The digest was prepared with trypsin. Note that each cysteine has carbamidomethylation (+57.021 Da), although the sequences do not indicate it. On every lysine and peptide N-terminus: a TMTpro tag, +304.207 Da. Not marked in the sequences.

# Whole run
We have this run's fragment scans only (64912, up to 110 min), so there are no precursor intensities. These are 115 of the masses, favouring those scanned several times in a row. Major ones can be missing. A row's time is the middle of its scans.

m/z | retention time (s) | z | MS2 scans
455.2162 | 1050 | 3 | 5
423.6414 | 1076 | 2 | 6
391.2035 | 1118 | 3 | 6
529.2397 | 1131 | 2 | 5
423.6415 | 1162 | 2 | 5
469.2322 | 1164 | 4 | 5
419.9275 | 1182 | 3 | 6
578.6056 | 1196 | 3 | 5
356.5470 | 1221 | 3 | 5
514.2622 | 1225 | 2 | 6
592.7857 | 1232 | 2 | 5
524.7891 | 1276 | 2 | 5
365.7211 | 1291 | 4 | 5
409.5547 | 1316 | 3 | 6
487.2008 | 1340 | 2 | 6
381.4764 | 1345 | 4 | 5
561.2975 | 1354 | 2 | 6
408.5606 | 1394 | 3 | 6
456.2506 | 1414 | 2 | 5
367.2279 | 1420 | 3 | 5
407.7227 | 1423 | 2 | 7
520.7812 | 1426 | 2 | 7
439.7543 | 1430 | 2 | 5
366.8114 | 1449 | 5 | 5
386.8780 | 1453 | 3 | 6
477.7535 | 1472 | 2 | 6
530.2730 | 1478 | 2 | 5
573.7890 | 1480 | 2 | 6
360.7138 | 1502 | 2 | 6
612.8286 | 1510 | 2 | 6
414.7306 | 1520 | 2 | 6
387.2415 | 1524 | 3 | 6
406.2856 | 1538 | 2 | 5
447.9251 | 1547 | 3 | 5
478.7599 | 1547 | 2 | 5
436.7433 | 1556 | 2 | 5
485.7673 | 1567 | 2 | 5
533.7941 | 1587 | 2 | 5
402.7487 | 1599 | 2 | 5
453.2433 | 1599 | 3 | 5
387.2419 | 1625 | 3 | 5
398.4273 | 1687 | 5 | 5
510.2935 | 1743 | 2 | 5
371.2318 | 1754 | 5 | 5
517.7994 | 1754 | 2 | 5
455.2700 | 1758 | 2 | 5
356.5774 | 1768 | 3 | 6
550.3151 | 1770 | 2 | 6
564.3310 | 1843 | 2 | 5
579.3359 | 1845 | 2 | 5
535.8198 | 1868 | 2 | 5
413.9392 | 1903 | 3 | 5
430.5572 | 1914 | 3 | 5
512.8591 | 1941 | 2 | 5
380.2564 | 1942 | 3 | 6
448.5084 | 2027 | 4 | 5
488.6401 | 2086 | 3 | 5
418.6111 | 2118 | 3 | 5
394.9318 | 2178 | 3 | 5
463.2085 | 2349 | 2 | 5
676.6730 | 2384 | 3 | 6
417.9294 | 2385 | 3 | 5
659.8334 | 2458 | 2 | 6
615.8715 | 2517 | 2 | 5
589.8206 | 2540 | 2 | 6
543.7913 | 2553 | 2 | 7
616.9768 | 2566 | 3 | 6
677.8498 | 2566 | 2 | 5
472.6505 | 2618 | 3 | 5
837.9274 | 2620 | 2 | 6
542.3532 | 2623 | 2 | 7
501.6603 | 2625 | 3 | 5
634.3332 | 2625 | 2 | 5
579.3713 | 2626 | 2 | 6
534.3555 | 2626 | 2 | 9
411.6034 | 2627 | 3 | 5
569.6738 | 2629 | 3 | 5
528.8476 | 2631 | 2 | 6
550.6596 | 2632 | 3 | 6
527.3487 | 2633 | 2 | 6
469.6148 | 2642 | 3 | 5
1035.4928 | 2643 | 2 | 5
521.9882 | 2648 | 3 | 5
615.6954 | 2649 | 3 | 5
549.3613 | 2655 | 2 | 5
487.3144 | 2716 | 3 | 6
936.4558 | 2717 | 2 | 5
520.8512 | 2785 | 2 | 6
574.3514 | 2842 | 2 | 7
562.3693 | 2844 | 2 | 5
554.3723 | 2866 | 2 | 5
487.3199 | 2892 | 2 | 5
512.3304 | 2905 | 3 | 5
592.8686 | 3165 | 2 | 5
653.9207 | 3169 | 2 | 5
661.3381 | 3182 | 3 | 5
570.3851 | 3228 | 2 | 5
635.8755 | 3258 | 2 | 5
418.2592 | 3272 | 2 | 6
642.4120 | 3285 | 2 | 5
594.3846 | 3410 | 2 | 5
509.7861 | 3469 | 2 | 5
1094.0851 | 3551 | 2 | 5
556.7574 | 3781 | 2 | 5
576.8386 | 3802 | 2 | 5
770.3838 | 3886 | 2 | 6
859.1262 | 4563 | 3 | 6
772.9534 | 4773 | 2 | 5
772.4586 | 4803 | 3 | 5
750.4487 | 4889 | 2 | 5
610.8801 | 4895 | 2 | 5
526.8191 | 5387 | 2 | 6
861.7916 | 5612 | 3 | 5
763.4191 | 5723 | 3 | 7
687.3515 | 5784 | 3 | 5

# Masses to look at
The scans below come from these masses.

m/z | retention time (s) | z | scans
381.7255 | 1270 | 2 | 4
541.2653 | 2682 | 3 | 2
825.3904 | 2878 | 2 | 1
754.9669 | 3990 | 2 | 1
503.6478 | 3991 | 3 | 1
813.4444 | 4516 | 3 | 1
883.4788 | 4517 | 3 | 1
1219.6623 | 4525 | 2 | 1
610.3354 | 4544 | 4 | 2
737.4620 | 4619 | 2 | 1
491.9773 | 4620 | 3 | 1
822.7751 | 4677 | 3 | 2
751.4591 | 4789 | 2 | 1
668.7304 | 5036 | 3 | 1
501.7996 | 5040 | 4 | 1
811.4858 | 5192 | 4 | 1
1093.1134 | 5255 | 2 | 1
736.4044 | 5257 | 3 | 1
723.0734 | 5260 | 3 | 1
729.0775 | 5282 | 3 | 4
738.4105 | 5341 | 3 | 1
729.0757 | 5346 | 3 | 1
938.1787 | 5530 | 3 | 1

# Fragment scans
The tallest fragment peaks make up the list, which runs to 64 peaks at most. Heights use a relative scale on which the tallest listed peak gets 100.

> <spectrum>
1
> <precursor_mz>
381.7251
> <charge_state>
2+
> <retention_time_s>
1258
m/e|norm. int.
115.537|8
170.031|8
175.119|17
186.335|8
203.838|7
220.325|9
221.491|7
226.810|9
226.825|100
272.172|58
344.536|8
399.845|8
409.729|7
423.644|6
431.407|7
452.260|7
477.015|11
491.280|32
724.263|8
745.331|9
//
Identified fragments: no assignments
Hits: no reliable match

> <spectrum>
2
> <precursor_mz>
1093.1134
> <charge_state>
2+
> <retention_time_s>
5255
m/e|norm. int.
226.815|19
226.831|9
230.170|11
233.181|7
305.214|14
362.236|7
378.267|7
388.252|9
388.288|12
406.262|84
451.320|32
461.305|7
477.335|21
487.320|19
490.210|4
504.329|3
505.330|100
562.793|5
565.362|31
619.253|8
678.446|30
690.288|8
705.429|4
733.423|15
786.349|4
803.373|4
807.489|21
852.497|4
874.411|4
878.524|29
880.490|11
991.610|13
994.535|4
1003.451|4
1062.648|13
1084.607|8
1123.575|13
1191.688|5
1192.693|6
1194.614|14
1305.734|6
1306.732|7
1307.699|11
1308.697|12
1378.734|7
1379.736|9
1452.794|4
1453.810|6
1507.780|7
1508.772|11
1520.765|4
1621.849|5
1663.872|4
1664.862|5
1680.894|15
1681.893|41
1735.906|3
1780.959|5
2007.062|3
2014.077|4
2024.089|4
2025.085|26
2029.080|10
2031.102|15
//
Identified fragments: {"451.320": "y1 +K", "565.362": "y2 +N", "678.446": "y3 +L", "807.489": "y4 +E", "878.524": "y5 +A", "991.610": "y6 +L", "1062.648": "y7 +A", "1191.688": "y8 +E", "1305.734": "y9 +N", "1452.794": "y10 +F", "1680.894": "y12 +PM", "406.262": "b1 +T", "505.330": "b2 +V", "733.423": "b4 +PM", "880.490": "b5 +F", "994.535": "b6 +N", "1123.575": "b7 +E", "1194.614": "b8 +A", "1307.699": "b9 +L", "1378.734": "b10 +A", "1507.780": "b11 +E", "1663.872": "y12-NH3", "487.320": "b2-H2O", "378.267": "a1", "477.335": "a2", "705.429": "a4", "852.497": "a5", "1084.607": "precursor-NH3++", "490.210": "PMFN internal", "619.253": "PMFNE internal", "690.288": "PMFNEA internal", "305.214": "tag ion", "1192.693": "y8 isotope", "1306.732": "y9 isotope", "1308.697": "b9 isotope", "1379.736": "b10 isotope", "1453.810": "y10 isotope", "1508.772": "b11 isotope", "1664.862": "y12-NH3 isotope"}
Hits: {"TVPMFNEALAELNK": "99%"}

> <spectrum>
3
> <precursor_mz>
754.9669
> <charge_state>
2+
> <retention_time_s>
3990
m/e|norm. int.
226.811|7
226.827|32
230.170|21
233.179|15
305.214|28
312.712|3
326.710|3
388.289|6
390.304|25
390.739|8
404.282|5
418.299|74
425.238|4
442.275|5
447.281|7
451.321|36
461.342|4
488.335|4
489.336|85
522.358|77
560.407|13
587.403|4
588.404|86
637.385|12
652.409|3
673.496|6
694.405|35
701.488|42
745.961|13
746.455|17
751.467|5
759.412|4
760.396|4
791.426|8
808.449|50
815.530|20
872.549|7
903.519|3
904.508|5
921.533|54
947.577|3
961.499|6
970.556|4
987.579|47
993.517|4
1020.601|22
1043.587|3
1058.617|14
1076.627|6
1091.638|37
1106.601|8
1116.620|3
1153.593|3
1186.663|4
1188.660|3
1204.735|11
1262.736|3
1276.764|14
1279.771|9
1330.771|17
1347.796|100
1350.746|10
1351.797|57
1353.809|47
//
Identified fragments: {"451.321": "y1 +K", "522.358": "y2 +A", "637.385": "y3 +D", "694.405": "y4 +G", "808.449": "y5 +N", "921.533": "y6 +L", "1020.601": "y7 +V", "1091.638": "y8 +A", "418.299": "b1 +L", "489.336": "b2 +A", "588.404": "b3 +V", "701.488": "b4 +L", "815.530": "b5 +N", "872.549": "b6 +G", "987.579": "b7 +D", "1058.617": "b8 +A", "791.426": "y5-NH3", "903.519": "y6-H2O", "904.508": "y6-NH3", "970.556": "b7-NH3", "390.304": "a1", "461.342": "a2", "560.407": "a3", "673.496": "a4", "745.961": "precursor-H2O++", "746.455": "precursor-NH3++", "305.214": "tag ion"}
Hits: {"LAVLNGDAK": "99%"}

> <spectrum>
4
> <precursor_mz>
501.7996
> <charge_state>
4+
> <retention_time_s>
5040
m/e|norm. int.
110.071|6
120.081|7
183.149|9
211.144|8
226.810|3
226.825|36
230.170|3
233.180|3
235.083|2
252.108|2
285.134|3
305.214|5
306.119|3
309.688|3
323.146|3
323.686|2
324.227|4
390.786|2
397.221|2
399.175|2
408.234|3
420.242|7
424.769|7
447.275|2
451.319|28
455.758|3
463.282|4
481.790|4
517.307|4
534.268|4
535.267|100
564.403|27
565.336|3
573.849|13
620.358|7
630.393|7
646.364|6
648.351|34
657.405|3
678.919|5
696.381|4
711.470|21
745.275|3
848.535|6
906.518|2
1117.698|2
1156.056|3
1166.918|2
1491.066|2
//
Identified fragments: {"451.319": "y1 +K", "564.403": "y2 +L", "711.470": "y3 +F", "848.535": "y4 +H", "424.769": "y4++", "481.790": "y5++ +N", "517.307": "y6++ +A", "573.849": "y7++ +L", "630.393": "y8++ +L", "678.919": "y9++ +P", "420.242": "b1 +D", "535.267": "b2 +D", "648.351": "b3 +I", "565.336": "y7-NH3++", "620.358": "a3", "183.149": "IP-CO internal", "211.144": "IP internal", "252.108": "NH internal", "285.134": "HF internal", "323.146": "ANH internal", "324.227": "IPL internal", "399.175": "NHF internal", "646.364": "PLLANH internal", "110.071": "imm H", "120.081": "imm F", "305.214": "tag ion"}
Hits: {"DDIPLLANHFLK": "99%"}

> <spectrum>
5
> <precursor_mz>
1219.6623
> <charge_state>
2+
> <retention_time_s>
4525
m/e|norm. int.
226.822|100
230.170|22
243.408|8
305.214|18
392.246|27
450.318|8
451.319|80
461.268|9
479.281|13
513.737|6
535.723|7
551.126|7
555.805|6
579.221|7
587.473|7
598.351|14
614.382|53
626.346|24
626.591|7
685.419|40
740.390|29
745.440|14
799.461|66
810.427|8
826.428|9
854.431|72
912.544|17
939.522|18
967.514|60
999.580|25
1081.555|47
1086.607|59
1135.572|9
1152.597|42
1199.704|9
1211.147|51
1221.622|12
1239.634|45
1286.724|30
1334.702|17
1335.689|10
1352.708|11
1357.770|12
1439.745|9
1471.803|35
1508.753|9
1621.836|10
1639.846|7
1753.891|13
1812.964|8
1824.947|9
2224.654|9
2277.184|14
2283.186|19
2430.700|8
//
Identified fragments: {"451.319": "y1 +K", "614.382": "y2 +Y", "685.419": "y3 +A", "799.461": "y4 +N", "912.544": "y5 +I", "999.580": "y6 +S", "1086.607": "y7 +S", "1199.704": "y8 +I", "1286.724": "y9 +S", "1357.770": "y10 +A", "1471.803": "y11 +N", "1812.964": "y14 +NNI", "392.246": "b1 +S", "479.281": "b2 +S", "626.346": "b3 +F", "740.390": "b4 +N", "854.431": "b5 +N", "967.514": "b6 +I", "1081.555": "b7 +N", "1152.597": "b8 +A", "1239.634": "b9 +S", "1352.708": "b10 +I", "1439.745": "b11 +S", "1639.846": "b13 +SI", "1753.891": "b14 +N", "1824.947": "b15 +A", "461.268": "b2-H2O", "1135.572": "b8-NH3", "1221.622": "b9-H2O", "1334.702": "b10-H2O", "1335.689": "b10-NH3", "1508.753": "b12-H2O", "1621.836": "b13-H2O", "598.351": "a3", "939.522": "a6", "1211.147": "precursor-NH3++", "305.214": "tag ion"}
Hits: {"SSFNNINASISSINAYK": "99%"}

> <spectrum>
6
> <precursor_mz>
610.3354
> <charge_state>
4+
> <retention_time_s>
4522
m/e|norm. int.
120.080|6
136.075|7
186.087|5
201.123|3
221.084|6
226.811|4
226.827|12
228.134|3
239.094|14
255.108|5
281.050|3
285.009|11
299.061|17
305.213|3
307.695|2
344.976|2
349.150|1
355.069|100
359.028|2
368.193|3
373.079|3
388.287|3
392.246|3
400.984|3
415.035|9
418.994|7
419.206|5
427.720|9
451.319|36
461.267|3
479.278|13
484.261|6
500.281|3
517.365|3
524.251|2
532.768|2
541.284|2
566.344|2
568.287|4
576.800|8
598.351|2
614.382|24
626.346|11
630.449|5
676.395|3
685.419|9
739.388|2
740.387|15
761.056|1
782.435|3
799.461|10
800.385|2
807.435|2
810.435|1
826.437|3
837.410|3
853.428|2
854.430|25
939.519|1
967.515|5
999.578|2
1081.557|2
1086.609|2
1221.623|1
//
The same neutral mass as scan 5, at another charge and at about the same time. The peaks in common include that scan's b6, b7, y1, y2, y3, y4, y6 and y7.
Identified fragments: {"451.319": "y1 +K", "614.382": "y2 +Y", "307.695": "y2++", "685.419": "y3 +A", "799.461": "y4 +N", "999.578": "y6 +SI", "1086.609": "y7 +S", "392.246": "b1 +S", "479.278": "b2 +S", "626.346": "b3 +F", "740.387": "b4 +N", "854.430": "b5 +N", "967.515": "b6 +I", "1081.557": "b7 +N", "782.435": "y4-NH3", "461.267": "b2-H2O", "837.410": "b5-NH3", "1221.623": "b9-H2O", "598.351": "a3", "826.437": "a5", "939.519": "a6", "349.150": "SFN internal", "120.080": "imm F", "136.075": "imm Y", "305.213": "tag ion"}
Hits: {"SSFNNINASISSINAYK": "99%"}

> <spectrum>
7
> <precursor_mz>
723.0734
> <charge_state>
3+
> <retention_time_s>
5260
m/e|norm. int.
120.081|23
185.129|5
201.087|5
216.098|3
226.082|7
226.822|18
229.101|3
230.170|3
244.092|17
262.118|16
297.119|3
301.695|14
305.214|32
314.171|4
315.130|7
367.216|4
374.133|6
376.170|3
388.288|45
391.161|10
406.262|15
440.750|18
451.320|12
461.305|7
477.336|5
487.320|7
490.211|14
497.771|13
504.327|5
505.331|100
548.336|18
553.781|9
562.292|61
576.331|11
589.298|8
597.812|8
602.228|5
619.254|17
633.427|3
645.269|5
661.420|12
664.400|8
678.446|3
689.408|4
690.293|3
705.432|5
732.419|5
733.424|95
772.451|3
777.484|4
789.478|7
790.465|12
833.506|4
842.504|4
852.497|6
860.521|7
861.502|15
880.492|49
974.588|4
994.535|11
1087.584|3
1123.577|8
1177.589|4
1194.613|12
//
Compared with scan 2, this peptide measures about 18.01 Da lighter. Recurring here: scan 2's b2, b4, b5, b6, b7, b8, y1 and y3. Moved by the same mass: that scan's y4 to 789.478, y5 to 860.521.
Identified fragments: {"451.320": "y1 +K", "678.446": "y3 +LN", "789.478": "y4 +E(-h2o)", "860.521": "y5 +A", "406.262": "b1 +T", "505.331": "b2 +V", "733.424": "b4 +PM", "880.492": "b5 +F", "994.535": "b6 +N", "1123.577": "b7 +E", "1194.613": "b8 +A", "548.336": "y2-NH3", "661.420": "y3-NH3", "772.451": "y4-NH3", "842.504": "y5-H2O", "487.320": "b2-H2O", "1177.589": "b8-NH3", "477.336": "a2", "705.432": "a4", "852.497": "a5", "185.129": "AL internal", "201.087": "EA internal", "216.098": "NE-CO internal", "226.082": "NE-H2O internal", "229.101": "PM internal", "244.092": "NE internal", "262.118": "FN internal", "297.119": "NEA-H2O internal", "314.171": "EAL internal", "315.130": "NEA internal", "376.170": "PMF internal", "391.161": "FNE internal", "490.211": "PMFN internal", "619.254": "PMFNE internal", "690.293": "PMFNEA internal", "120.081": "imm F", "305.214": "tag ion"}
Hits: {"TVPMFNEALAE(-h2o)LNK": "90%"}

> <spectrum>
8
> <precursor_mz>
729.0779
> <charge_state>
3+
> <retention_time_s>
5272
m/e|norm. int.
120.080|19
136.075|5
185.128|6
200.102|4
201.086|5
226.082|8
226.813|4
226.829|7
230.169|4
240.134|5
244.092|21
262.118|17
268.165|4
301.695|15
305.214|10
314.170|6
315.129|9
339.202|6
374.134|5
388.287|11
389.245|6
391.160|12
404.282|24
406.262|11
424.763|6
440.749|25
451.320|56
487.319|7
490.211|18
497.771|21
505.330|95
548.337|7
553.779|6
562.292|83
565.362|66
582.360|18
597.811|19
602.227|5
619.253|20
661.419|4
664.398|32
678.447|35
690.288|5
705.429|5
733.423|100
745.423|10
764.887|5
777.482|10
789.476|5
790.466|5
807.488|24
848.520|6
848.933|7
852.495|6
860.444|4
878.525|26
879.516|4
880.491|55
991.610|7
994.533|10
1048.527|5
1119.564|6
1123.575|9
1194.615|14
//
Same neutral mass as scan 2, in a different charge state and at about the same time. Recurring here: scan 2's b7, b8, y1, y2, y3, y4, y5 and y6.
Identified fragments: {"451.320": "y1 +K", "565.362": "y2 +N", "678.447": "y3 +L", "807.488": "y4 +E", "878.525": "y5 +A", "991.610": "y6 +L", "406.262": "b1 +T", "505.330": "b2 +V", "733.423": "b4 +PM", "880.491": "b5 +F", "994.533": "b6 +N", "1123.575": "b7 +E", "1194.615": "b8 +A", "548.337": "y2-NH3", "661.419": "y3-NH3", "789.476": "y4-H2O", "790.466": "y4-NH3", "487.319": "b2-H2O", "705.429": "a4", "852.495": "a5", "185.128": "AL internal", "201.086": "EA internal", "226.082": "NE-H2O internal", "244.092": "NE internal", "262.118": "FN internal", "314.170": "EAL internal", "315.129": "NEA internal", "391.160": "FNE internal", "490.211": "PMFN internal", "619.253": "PMFNE internal", "690.288": "PMFNEA internal", "120.080": "imm F", "305.214": "tag ion"}
Hits: {"TVPMFNEALAELNK": "99%"}

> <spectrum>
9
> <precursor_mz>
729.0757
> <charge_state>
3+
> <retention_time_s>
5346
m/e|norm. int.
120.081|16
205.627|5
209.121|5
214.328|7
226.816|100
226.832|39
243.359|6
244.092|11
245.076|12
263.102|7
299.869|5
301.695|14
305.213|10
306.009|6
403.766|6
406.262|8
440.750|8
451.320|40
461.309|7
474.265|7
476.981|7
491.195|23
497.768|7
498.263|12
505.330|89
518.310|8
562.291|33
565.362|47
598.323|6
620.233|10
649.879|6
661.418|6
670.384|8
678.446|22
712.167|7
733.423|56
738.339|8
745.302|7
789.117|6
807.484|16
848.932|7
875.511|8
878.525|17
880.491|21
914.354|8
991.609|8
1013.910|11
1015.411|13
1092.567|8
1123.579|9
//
Same precursor as scan 8. Shared peaks include scan 8's b5, b7, y1, y2, y3, y4, y5 and y6.
Identified fragments: {"451.320": "y1 +K", "565.362": "y2 +N", "678.446": "y3 +L", "807.484": "y4 +E", "878.525": "y5 +A", "991.609": "y6 +L", "406.262": "b1 +T", "505.330": "b2 +V", "733.423": "b4 +PM", "880.491": "b5 +F", "1123.579": "b7 +NE", "661.418": "y3-NH3", "244.092": "NE internal", "120.081": "imm F", "305.213": "tag ion"}
Hits: {"TVPMFNEALAELNK": "99%"}

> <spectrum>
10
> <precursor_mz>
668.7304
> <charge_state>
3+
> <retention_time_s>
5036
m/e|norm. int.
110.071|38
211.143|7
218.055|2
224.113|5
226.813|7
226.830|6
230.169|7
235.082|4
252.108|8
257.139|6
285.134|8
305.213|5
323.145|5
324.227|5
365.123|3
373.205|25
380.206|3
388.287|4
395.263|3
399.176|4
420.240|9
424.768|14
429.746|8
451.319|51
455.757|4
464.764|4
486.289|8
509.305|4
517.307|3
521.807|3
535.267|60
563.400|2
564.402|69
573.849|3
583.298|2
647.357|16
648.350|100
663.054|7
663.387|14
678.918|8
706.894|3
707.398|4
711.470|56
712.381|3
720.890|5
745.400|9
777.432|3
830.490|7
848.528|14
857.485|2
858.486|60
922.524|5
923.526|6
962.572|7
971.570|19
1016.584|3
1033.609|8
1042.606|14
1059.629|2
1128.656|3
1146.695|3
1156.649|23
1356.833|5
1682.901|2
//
Same neutral mass as scan 4, in a different charge state and at about the same time. Recurring here: that scan's y1, y2, y3, y4, y4++, y6++, y7++ and y9++.
Identified fragments: {"451.319": "y1 +K", "564.402": "y2 +L", "711.470": "y3 +F", "848.528": "y4 +H", "424.768": "y4++", "962.572": "y5 +N", "1033.609": "y6 +A", "517.307": "y6++", "1146.695": "y7 +L", "573.849": "y7++", "1356.833": "y9 +PL", "678.918": "y9++", "420.240": "b1 +D", "535.267": "b2 +D", "648.350": "b3 +I", "745.400": "b4 +P", "858.486": "b5 +L", "971.570": "b6 +L", "1042.606": "b7 +A", "1156.649": "b8 +N", "647.357": "b9++ +H", "720.890": "b10++ +F", "777.432": "b11++ +L", "1016.584": "y6-NH3", "712.381": "b10-NH3++", "830.490": "a5", "1128.656": "a8", "663.054": "precursor-NH3+++", "211.143": "IP internal", "224.113": "NH-CO internal", "252.108": "NH internal", "257.139": "HF-CO internal", "285.134": "HF internal", "323.145": "ANH internal", "324.227": "IPL internal", "395.263": "PLLA internal", "399.176": "NHF internal", "509.305": "PLLAN internal", "110.071": "imm H", "305.213": "tag ion", "663.387": "precursor-NH3+++ isotope"}
Hits: {"DDIPLLANHFLK": "99%"}

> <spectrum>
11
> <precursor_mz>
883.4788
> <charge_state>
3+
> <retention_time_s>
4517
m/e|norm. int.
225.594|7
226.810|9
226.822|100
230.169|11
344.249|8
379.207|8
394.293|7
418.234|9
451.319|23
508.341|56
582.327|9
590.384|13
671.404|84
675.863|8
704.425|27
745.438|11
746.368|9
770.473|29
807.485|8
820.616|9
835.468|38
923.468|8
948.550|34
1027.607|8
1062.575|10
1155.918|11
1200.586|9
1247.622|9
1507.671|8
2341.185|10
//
Identified fragments: {"451.319": "y1 +K", "508.341": "y2 +G", "671.404": "y3 +Y", "770.473": "y4 +V", "1027.607": "y7 +GSL", "590.384": "b3 +ATL", "704.425": "b5 +GG", "835.468": "b6 +M", "948.550": "b7 +I"}
Hits: {"ATLGGMINTDASGQGSLVYGK": "99%"}

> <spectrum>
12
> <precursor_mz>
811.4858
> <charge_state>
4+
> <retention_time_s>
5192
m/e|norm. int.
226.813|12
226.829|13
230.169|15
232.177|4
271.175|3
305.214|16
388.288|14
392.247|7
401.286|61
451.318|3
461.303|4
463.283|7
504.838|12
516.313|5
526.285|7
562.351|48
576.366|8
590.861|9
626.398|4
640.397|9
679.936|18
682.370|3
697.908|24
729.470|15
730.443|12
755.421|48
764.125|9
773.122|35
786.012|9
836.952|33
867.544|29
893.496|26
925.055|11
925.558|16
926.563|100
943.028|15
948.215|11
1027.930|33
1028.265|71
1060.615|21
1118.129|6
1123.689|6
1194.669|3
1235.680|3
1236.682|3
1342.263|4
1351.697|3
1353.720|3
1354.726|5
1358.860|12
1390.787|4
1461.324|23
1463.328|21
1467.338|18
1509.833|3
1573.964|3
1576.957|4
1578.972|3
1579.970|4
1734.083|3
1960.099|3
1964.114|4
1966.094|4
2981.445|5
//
Identified fragments: {"401.286": "y3 +LLR", "516.313": "y4 +D", "730.443": "y6 +TL", "926.563": "y8 +PV", "1358.860": "y9 +K", "679.936": "y9++", "729.470": "y10++ +V", "786.012": "y11++ +I", "1734.083": "y12 +Y", "867.544": "y12++", "925.055": "y13++ +D", "1060.615": "y16++ +GVD", "1118.129": "y17++ +D", "392.247": "b1 +S", "463.283": "b2 +A", "576.366": "b3 +L", "504.838": "b4++ +K", "1123.689": "b5 +D", "562.351": "b5++", "590.861": "b6++ +G", "640.397": "b7++ +V", "697.908": "b8++ +D", "1509.833": "b9 +D", "755.421": "b9++", "836.952": "b10++ +Y", "893.496": "b11++ +I", "943.028": "b12++ +V", "773.122": "b13+++ +K", "948.215": "b18+++", "271.175": "y2-NH3", "526.285": "PVTLD internal", "305.214": "tag ion", "925.558": "y13++ isotope"}
Hits: {"SALKDGVDDYIVKPVTLDLLR": "99%"}

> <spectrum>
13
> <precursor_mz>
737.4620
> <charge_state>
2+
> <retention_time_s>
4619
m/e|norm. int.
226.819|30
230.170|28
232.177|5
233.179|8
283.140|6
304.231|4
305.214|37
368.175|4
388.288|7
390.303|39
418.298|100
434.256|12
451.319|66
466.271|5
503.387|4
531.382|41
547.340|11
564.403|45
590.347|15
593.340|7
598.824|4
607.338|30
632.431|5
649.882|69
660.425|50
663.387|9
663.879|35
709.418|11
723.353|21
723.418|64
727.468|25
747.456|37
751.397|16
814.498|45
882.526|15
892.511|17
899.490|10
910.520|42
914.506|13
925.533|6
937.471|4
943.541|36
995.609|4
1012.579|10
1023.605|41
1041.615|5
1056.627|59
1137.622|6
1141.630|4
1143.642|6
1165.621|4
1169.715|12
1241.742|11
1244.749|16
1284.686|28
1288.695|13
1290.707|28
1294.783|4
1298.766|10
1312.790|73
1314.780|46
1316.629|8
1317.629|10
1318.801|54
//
Identified fragments: {"451.319": "y1 +K", "564.403": "y2 +L", "727.468": "y3 +Y", "814.498": "y4 +S", "943.541": "y5 +E", "1056.627": "y6 +I", "418.298": "b1 +I", "531.382": "b2 +I", "660.425": "b3 +E", "747.456": "b4 +S", "910.520": "b5 +Y", "1023.605": "b6 +L", "925.533": "y5-H2O", "892.511": "b5-H2O", "390.303": "a1", "503.387": "a2", "632.431": "a3", "882.526": "a5", "995.609": "a6", "305.214": "tag ion"}
Hits: {"IIESYLK": "99%"}

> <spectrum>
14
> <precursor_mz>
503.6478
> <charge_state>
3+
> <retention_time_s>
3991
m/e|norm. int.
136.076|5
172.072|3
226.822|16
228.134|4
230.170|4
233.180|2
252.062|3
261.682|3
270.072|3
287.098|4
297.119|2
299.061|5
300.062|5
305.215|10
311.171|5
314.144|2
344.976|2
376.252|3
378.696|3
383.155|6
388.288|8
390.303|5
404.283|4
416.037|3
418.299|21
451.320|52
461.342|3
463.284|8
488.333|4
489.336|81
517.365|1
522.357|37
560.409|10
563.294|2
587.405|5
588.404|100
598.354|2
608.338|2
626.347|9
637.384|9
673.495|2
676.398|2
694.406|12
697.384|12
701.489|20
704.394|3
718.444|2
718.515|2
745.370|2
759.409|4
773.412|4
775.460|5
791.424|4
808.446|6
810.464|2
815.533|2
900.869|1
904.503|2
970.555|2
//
The same neutral mass as scan 3, in a different charge state and at about the same time. The peaks in common include scan 3's b3, b4, b5, y1, y2, y3, y4 and y5.
Identified fragments: {"451.320": "y1 +K", "522.357": "y2 +A", "261.682": "y2++", "637.384": "y3 +D", "694.406": "y4 +G", "808.446": "y5 +N", "418.299": "b1 +L", "489.336": "b2 +A", "588.404": "b3 +V", "701.489": "b4 +L", "815.533": "b5 +N", "676.398": "y4-H2O", "791.424": "y5-NH3", "904.503": "y6-NH3", "970.555": "b7-NH3", "390.303": "a1", "461.342": "a2", "560.409": "a3", "673.495": "a4", "172.072": "NG internal", "228.134": "LN internal", "287.098": "NGD internal", "305.215": "tag ion"}
Hits: {"LAVLNGDAK": "99%"}

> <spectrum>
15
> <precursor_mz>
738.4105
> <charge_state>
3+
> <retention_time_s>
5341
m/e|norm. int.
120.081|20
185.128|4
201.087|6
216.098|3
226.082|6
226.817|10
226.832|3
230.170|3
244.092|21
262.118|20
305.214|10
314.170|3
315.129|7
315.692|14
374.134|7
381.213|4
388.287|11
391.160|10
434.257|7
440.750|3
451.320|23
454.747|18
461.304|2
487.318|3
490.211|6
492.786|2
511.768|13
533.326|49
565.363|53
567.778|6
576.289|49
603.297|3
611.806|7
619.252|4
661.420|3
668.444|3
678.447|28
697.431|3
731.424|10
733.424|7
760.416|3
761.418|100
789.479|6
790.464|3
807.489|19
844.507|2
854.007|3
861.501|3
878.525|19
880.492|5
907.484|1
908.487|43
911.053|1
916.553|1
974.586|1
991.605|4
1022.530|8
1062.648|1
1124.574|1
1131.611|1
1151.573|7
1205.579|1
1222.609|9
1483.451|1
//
Against scan 2, the neutral mass is about 28.00 Da heavier. The peaks in common include scan 2's y1, y2, y3, y4, y5, y6 and y7. Moved by the same mass: that scan's b1 to 434.257, b2 to 533.326, b4 to 761.418, b5 to 908.487, b6 to 1022.530.
Identified fragments: {"451.320": "y1 +K", "565.363": "y2 +N", "678.447": "y3 +L", "807.489": "y4 +E", "878.525": "y5 +A", "991.605": "y6 +L", "1062.648": "y7 +A", "434.257": "b1 +T(fo)", "533.326": "b2 +V", "761.418": "b4 +PM", "908.487": "b5 +F", "1022.530": "b6 +N", "1151.573": "b7 +E", "1222.609": "b8 +A", "661.420": "y3-NH3", "789.479": "y4-H2O", "790.464": "y4-NH3", "861.501": "y5-NH3", "974.586": "y6-NH3", "1205.579": "b8-NH3", "733.424": "a4", "880.492": "a5", "185.128": "AL internal", "201.087": "EA internal", "216.098": "NE-CO internal", "226.082": "NE-H2O internal", "244.092": "NE internal", "262.118": "FN internal", "314.170": "EAL internal", "315.129": "NEA internal", "391.160": "FNE internal", "490.211": "PMFN internal", "619.252": "PMFNE internal", "120.081": "imm F", "305.214": "tag ion"}
Hits: {"T(fo)VPMFNEALAELNK": "90%"}

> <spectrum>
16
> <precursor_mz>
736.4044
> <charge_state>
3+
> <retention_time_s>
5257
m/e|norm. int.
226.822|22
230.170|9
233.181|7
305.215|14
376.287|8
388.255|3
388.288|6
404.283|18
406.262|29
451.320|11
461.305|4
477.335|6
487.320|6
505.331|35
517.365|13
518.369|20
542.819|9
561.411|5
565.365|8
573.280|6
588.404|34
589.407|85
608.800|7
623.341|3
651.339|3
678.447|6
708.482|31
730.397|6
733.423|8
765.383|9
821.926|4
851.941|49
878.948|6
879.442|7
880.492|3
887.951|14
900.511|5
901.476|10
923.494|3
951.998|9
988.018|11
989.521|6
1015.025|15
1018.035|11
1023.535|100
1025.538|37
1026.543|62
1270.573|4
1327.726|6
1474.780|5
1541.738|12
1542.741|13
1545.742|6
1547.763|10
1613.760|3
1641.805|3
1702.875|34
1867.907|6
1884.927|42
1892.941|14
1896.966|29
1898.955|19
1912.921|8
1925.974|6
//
Compared with scan 2, this peptide measures about 21.98 Da heavier. Recurring here: scan 2's b1, b2, b4, b5, y1, y2 and y3. Moved by the same mass: that scan's y5 to 900.511, y9 to 1327.726, y10 to 1474.780, y12 to 1702.875.
Identified fragments: {"451.320": "y1 +K", "565.365": "y2 +N", "678.447": "y3 +L", "900.511": "y5 +AE(na)", "542.819": "y7++ +AL", "1327.726": "y9 +NE", "1474.780": "y10 +F", "1702.875": "y12 +PM", "851.941": "y12++", "901.476": "y13++ +V", "406.262": "b1 +T", "505.331": "b2 +V", "733.423": "b4 +PM", "880.492": "b5 +F", "487.320": "b2-H2O", "477.335": "a2", "730.397": "precursor-H2O+++", "305.215": "tag ion"}
Hits: {"TVPMFNEALAELNK and a sodium ion in place of a proton (+21.982 Da), position not fixed by the fragments": "90%"}

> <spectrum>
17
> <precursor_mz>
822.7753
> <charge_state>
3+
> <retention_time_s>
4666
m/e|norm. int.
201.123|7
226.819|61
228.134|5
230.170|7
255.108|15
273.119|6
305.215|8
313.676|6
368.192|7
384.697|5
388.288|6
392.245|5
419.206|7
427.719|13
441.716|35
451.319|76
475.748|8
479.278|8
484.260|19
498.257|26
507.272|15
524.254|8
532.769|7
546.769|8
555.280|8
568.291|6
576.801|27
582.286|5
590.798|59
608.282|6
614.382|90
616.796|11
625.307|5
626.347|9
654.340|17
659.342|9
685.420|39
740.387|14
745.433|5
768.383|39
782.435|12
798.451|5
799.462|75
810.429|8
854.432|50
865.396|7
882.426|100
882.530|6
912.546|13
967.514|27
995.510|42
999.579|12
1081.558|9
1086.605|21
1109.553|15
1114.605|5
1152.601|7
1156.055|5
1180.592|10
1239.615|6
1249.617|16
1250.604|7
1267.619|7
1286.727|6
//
Relative to scan 6, the neutral mass is about 27.99 Da heavier. Shared peaks include scan 6's b1, y1, y2, y3, y4, y6 and y7. Shifted by that mass: scan 6's b2 to 507.272, b3 to 654.340, b4 to 768.383, b5 to 882.426, b6 to 995.510.
Identified fragments: {"451.319": "y1 +K", "614.382": "y2 +Y", "685.420": "y3 +A", "799.462": "y4 +N", "912.546": "y5 +I", "999.579": "y6 +S", "1086.605": "y7 +S", "1286.727": "y9 +SI", "392.245": "b1 +S", "507.272": "b2 +S(fo)", "654.340": "b3 +F", "768.383": "b4 +N", "882.426": "b5 +N", "995.510": "b6 +I", "1109.553": "b7 +N", "1180.592": "b8 +A", "1267.619": "b9 +S", "782.435": "y4-NH3", "865.396": "b5-NH3", "1249.617": "b9-H2O", "1250.604": "b9-NH3", "479.278": "a2", "626.347": "a3", "740.387": "a4", "854.432": "a5", "967.514": "a6", "1081.558": "a7", "1152.601": "a8", "201.123": "SI internal", "228.134": "NI internal", "255.108": "NAS-H2O internal", "273.119": "NAS internal", "305.215": "tag ion"}
Hits: {"SS(fo)FNNINASISSINAYK": "80%", "S(fo)SFNNINASISSINAYK": "5%"}

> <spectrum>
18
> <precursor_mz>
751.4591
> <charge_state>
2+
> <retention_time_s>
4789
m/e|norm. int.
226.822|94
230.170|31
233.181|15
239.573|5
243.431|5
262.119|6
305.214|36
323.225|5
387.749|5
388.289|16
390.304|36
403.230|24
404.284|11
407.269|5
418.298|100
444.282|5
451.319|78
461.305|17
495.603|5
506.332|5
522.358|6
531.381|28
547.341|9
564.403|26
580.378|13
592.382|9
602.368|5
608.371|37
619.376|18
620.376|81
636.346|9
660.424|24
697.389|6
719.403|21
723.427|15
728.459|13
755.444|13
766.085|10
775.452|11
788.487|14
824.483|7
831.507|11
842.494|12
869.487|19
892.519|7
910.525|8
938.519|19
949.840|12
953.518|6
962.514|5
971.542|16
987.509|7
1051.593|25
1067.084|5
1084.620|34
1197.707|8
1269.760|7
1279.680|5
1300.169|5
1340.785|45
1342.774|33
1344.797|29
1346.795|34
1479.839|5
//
Compared with scan 13, this peptide measures about 27.99 Da heavier. Shared peaks include scan 13's b1, b2, b3, y1 and y2. Shifted by that mass: that scan's b4 to 775.452, b5 to 938.519, b6 to 1051.593, y4 to 842.494, y5 to 971.542.
Identified fragments: {"451.319": "y1 +K", "564.403": "y2 +L", "842.494": "y4 +S(fo)Y", "971.542": "y5 +E", "1084.620": "y6 +I", "418.298": "b1 +I", "531.381": "b2 +I", "660.424": "b3 +E", "775.452": "b4 +S(fo)", "938.519": "b5 +Y", "1051.593": "b6 +L", "824.483": "y4-H2O", "953.518": "y5-H2O", "390.304": "a1", "910.525": "a5", "305.214": "tag ion"}
Hits: {"IIES(fo)YLK": "90%"}

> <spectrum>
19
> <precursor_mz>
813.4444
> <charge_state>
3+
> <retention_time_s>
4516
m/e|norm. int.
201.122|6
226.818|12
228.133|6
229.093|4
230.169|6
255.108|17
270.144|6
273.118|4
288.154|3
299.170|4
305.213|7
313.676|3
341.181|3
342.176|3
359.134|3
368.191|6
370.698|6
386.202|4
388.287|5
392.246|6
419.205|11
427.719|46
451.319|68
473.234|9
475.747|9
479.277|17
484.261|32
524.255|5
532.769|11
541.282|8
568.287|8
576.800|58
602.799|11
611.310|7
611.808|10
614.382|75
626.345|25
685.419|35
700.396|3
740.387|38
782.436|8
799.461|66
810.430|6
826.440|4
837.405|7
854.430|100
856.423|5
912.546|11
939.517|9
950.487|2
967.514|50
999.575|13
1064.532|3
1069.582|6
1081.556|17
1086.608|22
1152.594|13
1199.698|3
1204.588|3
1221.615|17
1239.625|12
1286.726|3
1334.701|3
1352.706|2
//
The same neutral mass as scan 6, in a different charge state and at about the same time. Recurring here: scan 6's b6, b7, y1, y2, y3, y4, y6 and y7.
Identified fragments: {"451.319": "y1 +K", "614.382": "y2 +Y", "685.419": "y3 +A", "799.461": "y4 +N", "912.546": "y5 +I", "999.575": "y6 +S", "1086.608": "y7 +S", "1199.698": "y8 +I", "1286.726": "y9 +S", "392.246": "b1 +S", "479.277": "b2 +S", "626.345": "b3 +F", "740.387": "b4 +N", "854.430": "b5 +N", "967.514": "b6 +I", "1081.556": "b7 +N", "1152.594": "b8 +A", "1239.625": "b9 +S", "1352.706": "b10 +I", "782.436": "y4-NH3", "1069.582": "y7-NH3", "837.405": "b5-NH3", "950.487": "b6-NH3", "1064.532": "b7-NH3", "1221.615": "b9-H2O", "1334.701": "b10-H2O", "826.440": "a5", "939.517": "a6", "201.122": "SI internal", "228.133": "NI internal", "229.093": "NN internal", "255.108": "NAS-H2O internal", "270.144": "SIS-H2O internal", "273.118": "NAS internal", "288.154": "SIS internal", "299.170": "INA internal", "342.176": "NNI internal", "386.202": "INAS internal", "305.213": "tag ion"}
Hits: {"SSFNNINASISSINAYK": "99%"}

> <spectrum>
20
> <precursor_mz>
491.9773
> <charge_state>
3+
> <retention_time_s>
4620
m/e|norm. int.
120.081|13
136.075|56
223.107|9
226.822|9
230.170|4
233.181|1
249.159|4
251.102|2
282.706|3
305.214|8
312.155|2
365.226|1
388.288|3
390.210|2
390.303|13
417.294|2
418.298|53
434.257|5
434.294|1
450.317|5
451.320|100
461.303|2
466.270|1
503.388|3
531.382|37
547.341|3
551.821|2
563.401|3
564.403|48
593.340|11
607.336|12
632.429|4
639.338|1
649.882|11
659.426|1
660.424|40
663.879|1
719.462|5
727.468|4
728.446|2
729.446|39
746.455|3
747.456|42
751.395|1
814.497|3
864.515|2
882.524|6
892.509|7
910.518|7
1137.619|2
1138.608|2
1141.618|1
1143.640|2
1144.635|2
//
Same neutral mass as scan 13, at another charge and at about the same time. Shared peaks include that scan's b2, b3, b4, b5, y1, y2, y3 and y4.
Identified fragments: {"451.320": "y1 +K", "564.403": "y2 +L", "282.706": "y2++", "727.468": "y3 +Y", "814.497": "y4 +S", "418.298": "b1 +I", "531.382": "b2 +I", "660.424": "b3 +E", "747.456": "b4 +S", "910.518": "b5 +Y", "434.294": "y1-NH3", "729.446": "b4-H2O", "892.509": "b5-H2O", "390.303": "a1", "503.388": "a2", "632.429": "a3", "719.462": "a4", "882.524": "a5", "223.107": "SY-CO internal", "251.102": "SY internal", "136.075": "imm Y", "305.214": "tag ion"}
Hits: {"IIESYLK": "99%"}

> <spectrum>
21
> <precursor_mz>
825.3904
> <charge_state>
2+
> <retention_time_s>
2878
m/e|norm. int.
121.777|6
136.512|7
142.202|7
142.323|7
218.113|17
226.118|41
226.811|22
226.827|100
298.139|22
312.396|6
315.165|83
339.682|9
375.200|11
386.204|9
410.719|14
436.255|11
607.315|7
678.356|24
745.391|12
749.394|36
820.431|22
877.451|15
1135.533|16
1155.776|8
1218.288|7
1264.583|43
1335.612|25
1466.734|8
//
Identified fragments: {"218.113": "y2 +QA", "315.165": "y3 +P", "386.204": "y4 +A", "436.255": "b1 +M", "607.315": "b4 +GGG", "678.356": "b5 +A", "749.394": "b6 +A", "820.431": "b7 +A", "877.451": "b8 +G", "1135.533": "b10 +T(fo)E", "1264.583": "b11 +E", "1335.612": "b12 +A", "298.139": "y3-NH3", "226.118": "PQ internal"}
Hits: {"MGGGAAAGT(fo)EEAPQA": "90%"}

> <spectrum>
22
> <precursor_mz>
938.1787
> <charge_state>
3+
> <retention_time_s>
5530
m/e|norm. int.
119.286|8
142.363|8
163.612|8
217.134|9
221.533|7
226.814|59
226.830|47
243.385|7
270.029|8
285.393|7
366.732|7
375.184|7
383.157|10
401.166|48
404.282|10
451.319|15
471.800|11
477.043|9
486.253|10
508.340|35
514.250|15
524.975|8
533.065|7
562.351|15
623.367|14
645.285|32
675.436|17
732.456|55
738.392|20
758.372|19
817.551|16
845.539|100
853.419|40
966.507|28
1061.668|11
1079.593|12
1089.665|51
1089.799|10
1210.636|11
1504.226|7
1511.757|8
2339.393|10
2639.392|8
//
Identified fragments: {"451.319": "y1 +K", "508.340": "y2 +G", "623.367": "y3 +D", "738.392": "y4 +D", "853.419": "y5 +D", "966.507": "y6 +I", "1079.593": "y7 +L", "1210.636": "y8 +M", "404.282": "b1 +V", "562.351": "b3 +GT", "675.436": "b4 +I", "732.456": "b5 +G", "845.539": "b6 +L", "1089.665": "b8 +PF", "817.551": "a6", "1061.668": "a8", "401.166": "PSTD internal", "514.250": "PSTDI internal", "645.285": "PFPSTD internal"}
Hits: {"VGTIGLPFPSTDIMLIDDDGK": "99%"}

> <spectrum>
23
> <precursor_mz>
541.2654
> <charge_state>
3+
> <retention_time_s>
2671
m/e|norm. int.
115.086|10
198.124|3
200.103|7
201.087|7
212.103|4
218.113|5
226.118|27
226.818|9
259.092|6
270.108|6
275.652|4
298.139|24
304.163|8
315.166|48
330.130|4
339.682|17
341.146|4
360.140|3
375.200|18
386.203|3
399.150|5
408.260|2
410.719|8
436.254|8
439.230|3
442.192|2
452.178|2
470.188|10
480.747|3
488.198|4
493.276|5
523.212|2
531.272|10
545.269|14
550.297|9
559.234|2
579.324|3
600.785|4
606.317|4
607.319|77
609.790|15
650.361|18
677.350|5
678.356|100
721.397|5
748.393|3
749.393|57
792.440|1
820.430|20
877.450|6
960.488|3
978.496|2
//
Against scan 21, the neutral mass is about 27.99 Da lighter. Shared peaks include scan 21's b4, b5, b6, b7, b8, y2, y3 and y4.
Identified fragments: {"218.113": "y2 +QA", "315.166": "y3 +P", "386.203": "y4 +A", "436.254": "b1 +M", "493.276": "b2 +G", "550.297": "b3 +G", "607.319": "b4 +G", "678.356": "b5 +A", "749.393": "b6 +A", "820.430": "b7 +A", "877.450": "b8 +G", "978.496": "b9 +T", "200.103": "y2-H2O", "201.087": "y2-NH3", "298.139": "y3-NH3", "960.488": "b9-H2O", "408.260": "a1", "579.324": "a4", "650.361": "a5", "721.397": "a6", "792.440": "a7", "198.124": "PQ-CO internal", "226.118": "PQ internal", "259.092": "EE internal", "330.130": "EEA internal", "360.140": "TEE internal"}
Hits: {"MGGGAAAGTEEAPQA": "99%"}

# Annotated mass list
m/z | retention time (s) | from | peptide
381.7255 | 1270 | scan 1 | not assigned
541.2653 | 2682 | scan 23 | MGGGAAAGTEEAPQA
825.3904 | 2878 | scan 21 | MGGGAAAGT(fo)EEAPQA
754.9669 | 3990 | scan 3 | LAVLNGDAK
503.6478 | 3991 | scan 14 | LAVLNGDAK
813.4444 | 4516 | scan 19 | SSFNNINASISSINAYK
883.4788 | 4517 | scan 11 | ATLGGMINTDASGQGSLVYGK
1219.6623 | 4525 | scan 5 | SSFNNINASISSINAYK
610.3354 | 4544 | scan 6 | SSFNNINASISSINAYK
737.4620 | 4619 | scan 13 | IIESYLK
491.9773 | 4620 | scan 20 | IIESYLK
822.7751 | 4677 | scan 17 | SS(fo)FNNINASISSINAYK (site uncertain)
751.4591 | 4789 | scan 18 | IIES(fo)YLK
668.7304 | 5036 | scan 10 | DDIPLLANHFLK
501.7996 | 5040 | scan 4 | DDIPLLANHFLK
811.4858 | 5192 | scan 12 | SALKDGVDDYIVKPVTLDLLR
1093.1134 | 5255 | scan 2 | TVPMFNEALAELNK
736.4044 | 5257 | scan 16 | TVPMFNEALAELNK with a sodium ion in place of a proton (+21.982 Da) (unlocalised)
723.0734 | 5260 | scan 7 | TVPMFNEALAE(-h2o)LNK
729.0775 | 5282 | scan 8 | TVPMFNEALAELNK
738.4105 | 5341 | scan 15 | T(fo)VPMFNEALAELNK
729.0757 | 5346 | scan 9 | TVPMFNEALAELNK
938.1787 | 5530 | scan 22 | VGTIGLPFPSTDIMLIDDDGK